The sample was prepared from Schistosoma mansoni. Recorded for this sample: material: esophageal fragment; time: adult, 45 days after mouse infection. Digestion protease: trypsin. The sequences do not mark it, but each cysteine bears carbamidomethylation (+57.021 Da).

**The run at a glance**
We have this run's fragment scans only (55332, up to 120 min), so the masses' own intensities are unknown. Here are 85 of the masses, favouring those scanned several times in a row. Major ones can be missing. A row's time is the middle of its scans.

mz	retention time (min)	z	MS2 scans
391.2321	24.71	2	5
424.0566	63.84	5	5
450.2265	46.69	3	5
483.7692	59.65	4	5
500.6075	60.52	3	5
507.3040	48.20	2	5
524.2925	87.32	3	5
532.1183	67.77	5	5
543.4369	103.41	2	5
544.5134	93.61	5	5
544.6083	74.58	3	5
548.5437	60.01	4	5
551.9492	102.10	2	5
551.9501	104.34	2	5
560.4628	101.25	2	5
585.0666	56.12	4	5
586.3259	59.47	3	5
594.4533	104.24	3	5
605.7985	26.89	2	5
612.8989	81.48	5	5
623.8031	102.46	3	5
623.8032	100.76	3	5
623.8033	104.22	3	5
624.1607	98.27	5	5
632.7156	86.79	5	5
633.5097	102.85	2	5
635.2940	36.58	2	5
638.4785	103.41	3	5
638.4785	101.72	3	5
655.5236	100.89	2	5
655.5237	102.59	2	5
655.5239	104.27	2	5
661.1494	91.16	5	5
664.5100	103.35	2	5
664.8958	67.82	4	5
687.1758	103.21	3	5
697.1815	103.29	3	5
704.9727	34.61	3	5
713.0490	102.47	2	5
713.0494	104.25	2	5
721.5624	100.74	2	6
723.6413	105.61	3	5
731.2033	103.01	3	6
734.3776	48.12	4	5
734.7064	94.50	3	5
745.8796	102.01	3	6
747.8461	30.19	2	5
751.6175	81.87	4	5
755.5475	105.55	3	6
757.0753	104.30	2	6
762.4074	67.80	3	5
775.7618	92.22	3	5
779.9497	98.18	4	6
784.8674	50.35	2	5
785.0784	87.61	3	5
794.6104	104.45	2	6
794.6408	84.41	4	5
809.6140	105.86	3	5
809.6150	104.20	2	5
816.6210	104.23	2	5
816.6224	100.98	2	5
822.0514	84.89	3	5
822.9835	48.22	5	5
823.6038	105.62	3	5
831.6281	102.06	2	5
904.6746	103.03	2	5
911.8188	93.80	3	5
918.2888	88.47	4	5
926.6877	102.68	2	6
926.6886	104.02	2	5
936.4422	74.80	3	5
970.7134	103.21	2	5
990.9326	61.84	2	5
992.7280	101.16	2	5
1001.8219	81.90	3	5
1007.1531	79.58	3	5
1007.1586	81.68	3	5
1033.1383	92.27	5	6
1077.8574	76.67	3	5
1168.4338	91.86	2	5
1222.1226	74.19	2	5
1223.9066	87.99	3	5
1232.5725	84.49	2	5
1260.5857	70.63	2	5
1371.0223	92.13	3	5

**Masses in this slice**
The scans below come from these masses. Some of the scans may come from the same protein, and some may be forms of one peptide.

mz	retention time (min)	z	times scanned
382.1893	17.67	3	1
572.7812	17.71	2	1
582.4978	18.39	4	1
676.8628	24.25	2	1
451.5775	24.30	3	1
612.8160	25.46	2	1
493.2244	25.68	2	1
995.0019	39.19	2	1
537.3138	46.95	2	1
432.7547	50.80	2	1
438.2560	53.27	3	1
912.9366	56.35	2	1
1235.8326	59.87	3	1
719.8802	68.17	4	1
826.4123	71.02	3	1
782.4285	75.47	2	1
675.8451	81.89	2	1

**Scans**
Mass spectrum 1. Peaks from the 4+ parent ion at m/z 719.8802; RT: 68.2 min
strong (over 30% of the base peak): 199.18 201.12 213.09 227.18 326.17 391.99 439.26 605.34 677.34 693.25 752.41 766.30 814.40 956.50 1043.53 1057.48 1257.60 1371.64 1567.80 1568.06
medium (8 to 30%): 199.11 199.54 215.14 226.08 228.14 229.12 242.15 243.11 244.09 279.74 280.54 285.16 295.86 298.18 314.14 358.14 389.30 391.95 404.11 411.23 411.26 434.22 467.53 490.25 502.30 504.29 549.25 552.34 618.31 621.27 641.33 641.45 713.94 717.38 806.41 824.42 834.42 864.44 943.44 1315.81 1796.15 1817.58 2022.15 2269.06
Matched peaks: 434.22 -> y3 +CVR, 549.25 -> y4 +D, 677.34 -> y5 +K, 814.40 -> y6 +H, 943.44 -> y7 +E, 1057.48 -> y8 +N, 1257.60 -> y10 +SL, 1371.64 -> y11 +N, 285.16 -> b3 +GLN, 641.33 -> b6 +QDI, 824.42 -> b8-NH3, 298.18 -> int SLP, 326.17 -> int LPD, 358.14 -> int NQD, 411.26 -> int ISLP, 439.26 -> int LPDI, 552.34 -> int PDIIL
Potential peptides:
* GLNQDISLPDIILLNSLNEHKDCVR, 0.90
Protein: Putative phospholipase A-2-activating protein (A0A3Q0KCV0)

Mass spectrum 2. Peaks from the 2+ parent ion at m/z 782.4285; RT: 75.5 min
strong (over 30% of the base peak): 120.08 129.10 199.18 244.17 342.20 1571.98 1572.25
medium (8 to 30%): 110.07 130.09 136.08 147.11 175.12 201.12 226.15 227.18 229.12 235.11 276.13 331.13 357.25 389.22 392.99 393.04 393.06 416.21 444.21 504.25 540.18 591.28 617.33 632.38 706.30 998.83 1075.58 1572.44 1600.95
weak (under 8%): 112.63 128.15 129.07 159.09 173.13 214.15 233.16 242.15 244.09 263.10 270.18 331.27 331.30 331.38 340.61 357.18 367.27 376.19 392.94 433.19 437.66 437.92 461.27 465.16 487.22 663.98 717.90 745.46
Matched peaks: 147.11 -> y1 +K, 244.17 -> y2 +P, 357.25 -> y3 +I, 632.38 -> y5 +FQ, 745.46 -> y6 +I, 1075.58 -> y9 +SQD, 227.18 -> b2 +LL, 342.20 -> b3 +D, 129.10 -> y1-H2O, 130.09 -> y1-NH3, 226.15 -> y2-H2O, 199.18 -> a2, 331.13 -> int SQD, 357.18 -> int QDI, 376.19 -> int LDF, 389.22 -> int IFQ, 444.21 -> int SQDI, 504.25 -> int QDIF, 120.08 -> imm(F)
Potential peptides:
* LLDFSQDIFQIPK, 0.99
Protein: Fragile X related 1, frx1 (G4VBN1)

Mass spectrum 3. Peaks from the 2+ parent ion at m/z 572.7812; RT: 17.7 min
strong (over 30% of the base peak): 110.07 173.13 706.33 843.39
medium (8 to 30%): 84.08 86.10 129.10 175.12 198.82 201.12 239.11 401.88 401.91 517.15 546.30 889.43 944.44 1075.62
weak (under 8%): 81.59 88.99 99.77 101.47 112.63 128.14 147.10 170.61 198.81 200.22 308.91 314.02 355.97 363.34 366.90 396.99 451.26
Matched peaks: 175.12 -> y1 +R, 546.30 -> y5, 706.33 -> y6 +C, 843.39 -> y7 +H, 944.44 -> y8 +T, 201.12 -> b2 +SL, 173.13 -> a2, 239.11 -> int TH, 86.10 -> imm(L/I), 110.07 -> imm(H)
Potential peptides:
* SLTHCNSAVR, 0.99
Protein: Ryanodine receptor related (A0A3Q0KS03)

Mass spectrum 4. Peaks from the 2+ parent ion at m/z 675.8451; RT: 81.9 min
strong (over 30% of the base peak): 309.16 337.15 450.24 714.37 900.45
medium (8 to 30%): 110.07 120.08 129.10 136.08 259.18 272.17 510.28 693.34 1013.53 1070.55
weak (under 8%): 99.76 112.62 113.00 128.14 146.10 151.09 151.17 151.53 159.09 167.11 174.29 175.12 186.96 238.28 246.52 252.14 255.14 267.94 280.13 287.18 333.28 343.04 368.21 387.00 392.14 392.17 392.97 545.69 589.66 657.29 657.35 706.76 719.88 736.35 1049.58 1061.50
Matched peaks: no ion series assigned
Potential peptides: not identified

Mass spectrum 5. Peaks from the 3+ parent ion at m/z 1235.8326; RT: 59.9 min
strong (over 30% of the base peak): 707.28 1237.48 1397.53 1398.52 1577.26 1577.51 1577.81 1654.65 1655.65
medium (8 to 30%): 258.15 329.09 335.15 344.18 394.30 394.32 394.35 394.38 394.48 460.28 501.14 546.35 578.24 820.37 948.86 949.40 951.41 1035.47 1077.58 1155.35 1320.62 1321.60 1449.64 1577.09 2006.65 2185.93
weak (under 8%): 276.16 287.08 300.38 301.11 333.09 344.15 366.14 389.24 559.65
Matched peaks: 335.15 -> y2 +CR, 578.24 -> y4 +NE, 707.28 -> y5 +E, 820.37 -> y6 +L, 949.40 -> y7 +E, 1237.48 -> y9 +CQ, 1397.53 -> y10 +C, 1654.65 -> y13 +SAV, 1449.64 -> y24 2+, 329.09 -> b3-H2O, 501.14 -> b5-H2O, 258.15 -> int VSA, 333.09 -> int GCD, 1398.52 -> y10 M+1, 1655.65 -> y13 M+1
Potential peptides:
* EGCDGCEDMVLLGHTN[+0.9840]YVSAVCCQELENECR, 0.65
* EGCDGCEDMVLLGHTNYVSAVCCQELENECR via the M+1 peak, 0.25
The 1 Da shift has two readings: isotope or deamidation.
Protein: Putative phospholipase A-2-activating protein (A0A3Q0KCV0)

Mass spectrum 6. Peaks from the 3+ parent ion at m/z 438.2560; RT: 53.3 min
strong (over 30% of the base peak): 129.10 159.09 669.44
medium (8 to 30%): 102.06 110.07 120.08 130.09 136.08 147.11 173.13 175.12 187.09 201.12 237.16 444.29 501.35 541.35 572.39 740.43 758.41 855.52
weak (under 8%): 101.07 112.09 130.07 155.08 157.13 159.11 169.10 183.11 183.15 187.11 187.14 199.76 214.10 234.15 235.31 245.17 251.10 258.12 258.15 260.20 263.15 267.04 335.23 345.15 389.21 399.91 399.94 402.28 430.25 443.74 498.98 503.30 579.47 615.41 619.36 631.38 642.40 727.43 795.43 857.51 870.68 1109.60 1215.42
Matched peaks: 147.11 -> y1 +K, 402.28 -> y3 +VR, 501.35 -> y4 +V, 572.39 -> y5 +A, 669.44 -> y6 +P, 335.23 -> y6 2+, 855.52 -> y7 +W, 201.12 -> b2 +LS, 129.10 -> y1-H2O, 130.09 -> y1-NH3, 183.11 -> b2-H2O, 173.13 -> a2, 169.10 -> int PA, 258.12 -> int AW, 345.15 -> int SAW, 112.09 -> imm(R-NH3), 159.09 -> imm(W)
Potential peptides:
* LSAWWPAVVRK, 0.99
Protein: Fragile X related 1, frx1 (G4VBN1)

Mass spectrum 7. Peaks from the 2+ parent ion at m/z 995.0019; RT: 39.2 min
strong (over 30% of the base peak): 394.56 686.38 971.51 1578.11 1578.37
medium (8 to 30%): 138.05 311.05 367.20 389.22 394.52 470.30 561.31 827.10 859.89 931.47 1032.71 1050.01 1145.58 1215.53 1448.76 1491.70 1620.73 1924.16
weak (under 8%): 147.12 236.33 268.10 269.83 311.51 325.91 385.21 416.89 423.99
Matched peaks: 389.22 -> y3 +NQK, 686.38 -> y6 +PTV, 971.51 -> y9 +PTS, 1145.58 -> y11 +SS, 1491.70 -> y14 +MNT, 931.47 -> b9, 385.21 -> int PTSV
Potential peptides:
* IPTSVMNTSSPTSPTVNQK, 0.90
Protein: Ryanodine receptor related (A0A3Q0KS03)

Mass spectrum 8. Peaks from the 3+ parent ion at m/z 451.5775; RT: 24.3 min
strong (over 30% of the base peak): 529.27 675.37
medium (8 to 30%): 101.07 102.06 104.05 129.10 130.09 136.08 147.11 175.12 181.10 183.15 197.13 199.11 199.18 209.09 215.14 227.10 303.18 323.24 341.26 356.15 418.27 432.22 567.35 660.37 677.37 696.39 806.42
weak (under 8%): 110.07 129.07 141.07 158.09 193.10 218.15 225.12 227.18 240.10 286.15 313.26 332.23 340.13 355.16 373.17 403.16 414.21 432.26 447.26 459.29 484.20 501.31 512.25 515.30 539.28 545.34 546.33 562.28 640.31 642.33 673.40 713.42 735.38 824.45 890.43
Matched peaks: 175.12 -> y1 +R, 303.18 -> y2 +Q, 432.22 -> y3 +E, 529.27 -> y4 +P, 341.26 -> b3 +KLV, 567.35 -> b5 +PE, 696.39 -> b6 +E, 824.45 -> b7 +Q, 158.09 -> y1-NH3, 286.15 -> y2-NH3, 414.21 -> y3-H2O, 512.25 -> y4-NH3, 640.31 -> y5-NH3, 323.24 -> b3-H2O, 313.26 -> a3, 355.16 -> int EQP, 356.15 -> int PEE, 484.20 -> int PEEQ, 101.07 -> imm(Q), 102.06 -> imm(E)
Potential peptides:
* KLVPEEQPEQR, 0.99
Protein: Putative methionyl-tRNA synthetase (G4V705)
Further peaks fit a co-eluting peptide: LIIDDKGK (2+, m/z 451.27): 147.11 -> y1, 227.18 -> b2, 332.23 -> y3, 447.26 -> y4, 562.28 -> y5, 675.37 -> y6

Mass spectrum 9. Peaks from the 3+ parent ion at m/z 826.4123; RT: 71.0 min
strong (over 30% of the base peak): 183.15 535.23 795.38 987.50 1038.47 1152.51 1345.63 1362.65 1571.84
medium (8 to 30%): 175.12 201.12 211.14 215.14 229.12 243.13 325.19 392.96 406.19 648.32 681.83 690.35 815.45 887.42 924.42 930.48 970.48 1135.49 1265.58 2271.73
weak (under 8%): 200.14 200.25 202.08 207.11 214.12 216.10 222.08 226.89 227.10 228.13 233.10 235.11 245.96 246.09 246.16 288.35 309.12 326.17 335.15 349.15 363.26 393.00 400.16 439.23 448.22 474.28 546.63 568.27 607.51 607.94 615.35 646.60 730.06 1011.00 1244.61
Matched peaks: 175.12 -> y1 +R, 335.15 -> y2 +C, 406.19 -> y3 +A, 535.23 -> y4 +E, 648.32 -> y5 +L, 795.38 -> y6 +F, 924.42 -> y7 +E, 1038.47 -> y8 +N, 1152.51 -> y9 +N, 1265.58 -> y10 +L, 1362.65 -> y11 +P, 681.83 -> y11 2+, 243.13 -> b2 +LE, 690.35 -> b6, 1135.49 -> y9-NH3, 1345.63 -> y11-NH3, 887.42 -> b8-H2O, 215.14 -> a2, 183.15 -> int PI-CO, 200.14 -> int VQ-CO, 207.11 -> int SF-CO, 211.14 -> int PI, 214.12 -> int NV, 216.10 -> int QS, 228.13 -> int VQ, 235.11 -> int SF, 325.19 -> int PLN, 349.15 -> int SFN, 439.23 -> int PLNN, 448.22 -> int SFNV, 568.27 -> int PLNNE
Potential peptides:
* LESFNVQSPIPLNNEFLEACR, 0.99
Protein: Putative phospholipase A-2-activating protein (A0A3Q0KCV0)
Further peaks fit a co-eluting peptide: VEPSNYQWEMNLGDGNGIWIR (3+, m/z 826.72): 229.12 -> b2, 326.17 -> b3, 474.28 -> y3, 815.45 -> y7, 930.48 -> y8, 987.50 -> y9

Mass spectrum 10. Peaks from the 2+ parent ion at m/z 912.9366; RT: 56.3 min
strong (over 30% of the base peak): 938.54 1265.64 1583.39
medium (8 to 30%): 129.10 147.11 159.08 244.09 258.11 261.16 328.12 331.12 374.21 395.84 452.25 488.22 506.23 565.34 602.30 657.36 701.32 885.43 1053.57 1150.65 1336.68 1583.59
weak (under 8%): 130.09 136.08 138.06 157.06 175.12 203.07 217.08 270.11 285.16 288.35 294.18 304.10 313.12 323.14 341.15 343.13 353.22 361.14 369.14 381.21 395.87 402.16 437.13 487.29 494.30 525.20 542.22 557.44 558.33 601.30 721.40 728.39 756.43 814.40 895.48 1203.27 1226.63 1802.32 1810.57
Matched peaks: 147.11 -> y1 +K, 381.21 -> y3 +YA, 452.25 -> y4 +A, 565.34 -> y5 +L, 728.39 -> y6 +Y, 938.54 -> y8 +PL, 1053.57 -> y9 +D, 1265.64 -> y11 +PD, 1336.68 -> y12 +A, 159.08 -> b2 +SA, 361.14 -> b4 +SD, 129.10 -> y1-H2O, 130.09 -> y1-NH3, 343.13 -> b4-H2O, 542.22 -> b6-H2O, 313.12 -> int SDQ-H2O, 328.12 -> int PDD, 331.12 -> int SDQ, 374.21 -> int PLY, 402.16 -> int ASDQ, 487.29 -> int PLYL, 558.33 -> int PLYLA, 701.32 -> int PDDPLY, 721.40 -> int PLYLAY, 136.08 -> imm(Y)
Potential peptides:
* SASDQAPDDPLYLAYAK, 0.99
Protein: Ryanodine receptor related (A0A3Q0KS03)

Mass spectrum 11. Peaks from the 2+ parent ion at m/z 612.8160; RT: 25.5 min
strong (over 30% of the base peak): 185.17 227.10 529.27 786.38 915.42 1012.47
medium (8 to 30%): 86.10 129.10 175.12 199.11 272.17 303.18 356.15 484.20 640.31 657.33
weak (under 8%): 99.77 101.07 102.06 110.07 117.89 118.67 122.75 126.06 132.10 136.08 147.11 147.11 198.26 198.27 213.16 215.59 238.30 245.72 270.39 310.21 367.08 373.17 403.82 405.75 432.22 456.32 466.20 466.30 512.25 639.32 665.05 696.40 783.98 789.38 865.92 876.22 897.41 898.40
Compared with scan 8, this peptide measures about 128.09 Da lighter. Shared peaks include scan 8's y1, y2, y3 and y4. Shifted by that mass: scan 8's b3 to 213.16 (b2 here).
Matched peaks: 175.12 -> y1 +R, 303.18 -> y2 +Q, 432.22 -> y3 +E, 529.27 -> y4 +P, 657.33 -> y5 +Q, 786.38 -> y6 +E, 915.42 -> y7 +E, 1012.47 -> y8 +P, 213.16 -> b2 +LV, 310.21 -> b3 +P, 512.25 -> y4-NH3, 639.32 -> y5-H2O, 640.31 -> y5-NH3, 897.41 -> y7-H2O, 898.40 -> y7-NH3, 185.17 -> a2, 199.11 -> int PE-CO, 227.10 -> int PE, 356.15 -> int PEE, 484.20 -> int PEEQ, 86.10 -> imm(L/I), 101.07 -> imm(Q), 102.06 -> imm(E)
Potential peptides:
* LVPEEQPEQR, 0.99
Protein: Putative methionyl-tRNA synthetase (G4V705)

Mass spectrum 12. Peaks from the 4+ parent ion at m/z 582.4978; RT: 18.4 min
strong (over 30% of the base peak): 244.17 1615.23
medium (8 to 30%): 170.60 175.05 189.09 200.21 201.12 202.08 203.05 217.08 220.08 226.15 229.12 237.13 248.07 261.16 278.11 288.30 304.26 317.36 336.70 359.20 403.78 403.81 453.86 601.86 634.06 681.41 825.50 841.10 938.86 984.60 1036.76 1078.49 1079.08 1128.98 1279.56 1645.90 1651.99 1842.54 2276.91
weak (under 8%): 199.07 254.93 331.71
Matched peaks: 244.17 -> y2 +PK, 1078.49 -> y9, 1279.56 -> y11 +SN, 248.07 -> b2 +CS, 226.15 -> y2-H2O, 220.08 -> a2
Potential peptides:
* CSESNYAVHSNSCSNKEEPK, 0.60
Protein: Fragile X related 1, frx1 (G4VBN1), if the peptide is right

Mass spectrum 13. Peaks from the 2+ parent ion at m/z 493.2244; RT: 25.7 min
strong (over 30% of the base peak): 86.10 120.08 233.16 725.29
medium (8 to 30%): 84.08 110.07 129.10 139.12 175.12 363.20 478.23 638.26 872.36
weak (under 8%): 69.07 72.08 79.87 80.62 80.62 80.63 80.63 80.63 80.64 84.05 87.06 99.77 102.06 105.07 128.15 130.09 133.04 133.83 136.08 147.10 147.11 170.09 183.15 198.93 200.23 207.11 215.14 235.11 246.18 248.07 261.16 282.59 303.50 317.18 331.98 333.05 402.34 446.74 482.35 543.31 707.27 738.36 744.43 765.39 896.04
Matched peaks: 175.12 -> y1 +R, 363.20 -> y3 +ST, 478.23 -> y4 +D, 638.26 -> y5 +C, 725.29 -> y6 +S, 872.36 -> y7 +F, 261.16 -> b2 +IF, 233.16 -> a2, 207.11 -> int FS-CO, 235.11 -> int FS, 248.07 -> int SC, 86.10 -> imm(L/I), 120.08 -> imm(F), 133.04 -> imm(C(cam))
Potential peptides:
* IFSCDSTR, 0.99
Protein: Putative phospholipase A-2-activating protein (A0A3Q0KCV0)

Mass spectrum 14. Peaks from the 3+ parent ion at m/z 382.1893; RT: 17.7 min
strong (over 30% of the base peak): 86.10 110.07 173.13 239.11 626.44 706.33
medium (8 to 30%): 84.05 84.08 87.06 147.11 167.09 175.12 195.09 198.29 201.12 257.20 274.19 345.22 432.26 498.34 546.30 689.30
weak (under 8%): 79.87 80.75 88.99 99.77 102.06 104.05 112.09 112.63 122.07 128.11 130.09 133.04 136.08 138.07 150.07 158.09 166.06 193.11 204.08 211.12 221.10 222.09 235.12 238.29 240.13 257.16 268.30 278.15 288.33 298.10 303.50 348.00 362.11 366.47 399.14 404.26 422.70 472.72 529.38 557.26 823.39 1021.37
The same neutral mass as scan 3, in a different charge state and at about the same time. Shared peaks include that scan's b2, y1, y5 and y6.
Matched peaks: 175.12 -> y1 +R, 274.19 -> y2 +V, 345.22 -> y3 +A, 432.26 -> y4 +S, 546.30 -> y5 +N, 706.33 -> y6 +C, 472.72 -> y8 2+ +TH, 201.12 -> b2 +SL, 158.09 -> y1-NH3, 257.16 -> y2-NH3, 689.30 -> y6-NH3, 173.13 -> a2, 211.12 -> int TH-CO, 221.10 -> int TH-H2O, 239.11 -> int TH, 298.10 -> int HC, 362.11 -> int CNS, 399.14 -> int THC, 86.10 -> imm(L/I), 87.06 -> imm(N), 110.07 -> imm(H), 112.09 -> imm(R-NH3), 133.04 -> imm(C(cam))
Potential peptides:
* SLTHCNSAVR, 0.99
Protein: Ryanodine receptor related (A0A3Q0KS03)

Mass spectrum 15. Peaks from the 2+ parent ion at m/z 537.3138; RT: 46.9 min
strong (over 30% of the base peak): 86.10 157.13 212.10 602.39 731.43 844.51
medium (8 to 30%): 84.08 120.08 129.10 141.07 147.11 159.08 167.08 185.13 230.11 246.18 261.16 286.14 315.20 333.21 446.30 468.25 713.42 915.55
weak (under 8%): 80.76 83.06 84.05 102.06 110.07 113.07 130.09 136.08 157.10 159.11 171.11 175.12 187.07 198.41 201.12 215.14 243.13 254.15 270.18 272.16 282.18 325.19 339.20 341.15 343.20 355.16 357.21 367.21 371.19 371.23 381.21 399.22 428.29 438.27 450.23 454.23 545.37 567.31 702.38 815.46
Matched peaks: 147.11 -> y1 +K, 246.18 -> y2 +V, 333.21 -> y3 +S, 446.30 -> y4 +L, 545.37 -> y5 +V, 602.39 -> y6 +G, 731.43 -> y7 +E, 844.51 -> y8 +I, 915.55 -> y9 +A, 159.08 -> b2 +AS, 230.11 -> b3 +A, 343.20 -> b4 +I, 129.10 -> y1-H2O, 130.09 -> y1-NH3, 315.20 -> y3-H2O, 428.29 -> y4-H2O, 713.42 -> y7-H2O, 357.21 -> y7-H2O 2+, 141.07 -> b2-H2O, 212.10 -> b3-H2O, 325.19 -> b4-H2O, 454.23 -> b5-H2O, 157.10 -> int GV, 157.13 -> int AI-CO, 185.13 -> int AI, 187.07 -> int EG, 201.12 -> int LS, 215.14 -> int IE-CO, 243.13 -> int IE, 254.15 -> int SAI-H2O, 270.18 -> int GVL, 272.16 -> int SAI, 286.14 -> int EGV, 371.19 -> int AIEG, 399.22 -> int IEGV, 84.05 -> imm(E-H2O), 84.08 -> imm(K-NH3), 86.10 -> imm(L/I), 102.06 -> imm(E)
Potential peptides:
* ASAIEGVLSVK, 0.99
Protein: Fragile X related 1, frx1 (G4VBN1)

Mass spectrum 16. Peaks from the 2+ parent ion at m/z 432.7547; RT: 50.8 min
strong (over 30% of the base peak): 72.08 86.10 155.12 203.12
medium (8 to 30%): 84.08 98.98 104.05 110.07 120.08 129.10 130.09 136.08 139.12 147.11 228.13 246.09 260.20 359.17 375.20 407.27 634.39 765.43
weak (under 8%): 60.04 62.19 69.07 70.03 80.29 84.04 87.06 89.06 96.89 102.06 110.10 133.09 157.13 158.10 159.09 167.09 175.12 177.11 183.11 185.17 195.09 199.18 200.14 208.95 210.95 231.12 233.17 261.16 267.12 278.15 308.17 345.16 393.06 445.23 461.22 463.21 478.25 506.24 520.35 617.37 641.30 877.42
Matched peaks: 147.11 -> y1 +K, 260.20 -> y2 +I, 407.27 -> y3 +F, 520.35 -> y4 +L, 634.39 -> y5 +N, 765.43 -> y6 +M, 231.12 -> b2 +VM, 345.16 -> b3 +N, 129.10 -> y1-H2O, 130.09 -> y1-NH3, 617.37 -> y5-NH3, 203.12 -> a2, 200.14 -> int NL-CO, 228.13 -> int NL, 233.17 -> int LF-CO, 246.09 -> int MN, 261.16 -> int LF, 359.17 -> int MNL, 375.20 -> int NLF, 506.24 -> int MNLF, 72.08 -> imm(V), 84.08 -> imm(K-NH3), 86.10 -> imm(L/I), 87.06 -> imm(N), 104.05 -> imm(M), 120.08 -> imm(F)
Potential peptides:
* VMNLFIK, 0.99
Protein: Ryanodine receptor related (A0A3Q0KS03)

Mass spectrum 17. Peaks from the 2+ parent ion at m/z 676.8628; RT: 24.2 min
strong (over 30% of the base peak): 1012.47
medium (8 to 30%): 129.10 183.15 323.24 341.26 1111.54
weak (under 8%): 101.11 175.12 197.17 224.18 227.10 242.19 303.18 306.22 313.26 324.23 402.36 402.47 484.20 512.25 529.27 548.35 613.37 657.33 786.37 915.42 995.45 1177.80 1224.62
The same neutral mass as scan 8, at another charge and at about the same time. Recurring here: scan 8's b3, y1, y2 and y4.
Matched peaks: 175.12 -> y1 +R, 303.18 -> y2 +Q, 529.27 -> y4 +PE, 657.33 -> y5 +Q, 786.37 -> y6 +E, 915.42 -> y7 +E, 1012.47 -> y8 +P, 1111.54 -> y9 +V, 1224.62 -> y10 +L, 242.19 -> b2 +KL, 341.26 -> b3 +V, 512.25 -> y4-NH3, 995.45 -> y8-NH3, 224.18 -> b2-H2O, 323.24 -> b3-H2O, 324.23 -> b3-NH3, 101.11 -> a1, 313.26 -> a3, 227.10 -> int PE, 484.20 -> int PEEQ
Potential peptides:
* KLVPEEQPEQR, 0.99
Protein: Putative methionyl-tRNA synthetase (G4V705)

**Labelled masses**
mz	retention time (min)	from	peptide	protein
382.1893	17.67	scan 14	SLTHCNSAVR	Ryanodine receptor related (A0A3Q0KS03)
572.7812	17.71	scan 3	SLTHCNSAVR	Ryanodine receptor related (A0A3Q0KS03)
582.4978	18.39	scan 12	CSESNYAVHSNSCSNKEEPK (uncertain)	Fragile X related 1, frx1 (G4VBN1), if the peptide is right
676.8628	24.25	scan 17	KLVPEEQPEQR	Putative methionyl-tRNA synthetase (G4V705)
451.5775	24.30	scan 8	KLVPEEQPEQR	Putative methionyl-tRNA synthetase (G4V705)
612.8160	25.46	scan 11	LVPEEQPEQR	Putative methionyl-tRNA synthetase (G4V705)
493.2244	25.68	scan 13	IFSCDSTR	Putative phospholipase A-2-activating protein (A0A3Q0KCV0)
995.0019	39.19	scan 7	IPTSVMNTSSPTSPTVNQK	Ryanodine receptor related (A0A3Q0KS03)
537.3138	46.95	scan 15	ASAIEGVLSVK	Fragile X related 1, frx1 (G4VBN1)
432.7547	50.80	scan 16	VMNLFIK	Ryanodine receptor related (A0A3Q0KS03)
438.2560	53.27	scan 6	LSAWWPAVVRK	Fragile X related 1, frx1 (G4VBN1)
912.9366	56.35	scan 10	SASDQAPDDPLYLAYAK	Ryanodine receptor related (A0A3Q0KS03)
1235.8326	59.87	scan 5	EGCDGCEDMVLLGHTN[+0.9840]YVSAVCCQELENECR (uncertain)	Putative phospholipase A-2-activating protein (A0A3Q0KCV0)
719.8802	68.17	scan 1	GLNQDISLPDIILLNSLNEHKDCVR	Putative phospholipase A-2-activating protein (A0A3Q0KCV0)
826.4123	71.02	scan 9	LESFNVQSPIPLNNEFLEACR	Putative phospholipase A-2-activating protein (A0A3Q0KCV0)
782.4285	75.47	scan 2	LLDFSQDIFQIPK	Fragile X related 1, frx1 (G4VBN1)
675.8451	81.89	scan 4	not assigned	-

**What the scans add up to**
- Scans 1, 5, 9 and 13: 4 peptides of Putative phospholipase A-2-activating protein (A0A3Q0KCV0). These scans cover residues 46-76, 182-206, 319-326 and 542-562 of its 873 residues.
- Scans 2, 6 and 15: 3 peptides of Fragile X related 1, frx1 (G4VBN1). These scans cover residues 101-111, 314-324 and 348-360 of its 598 residues. Scan 12 may belong here too.
- Scans 3, 7, 10, 14 and 16: 4 peptides of Ryanodine receptor related (A0A3Q0KS03). These scans cover residues 4258-4264, 4406-4422, 5039-5048 and 5170-5188 of its 5669 residues.
- Scans 8, 11 and 17: 2 peptides of Putative methionyl-tRNA synthetase (G4V705). These scans cover residues 90-100 of its 298 residues.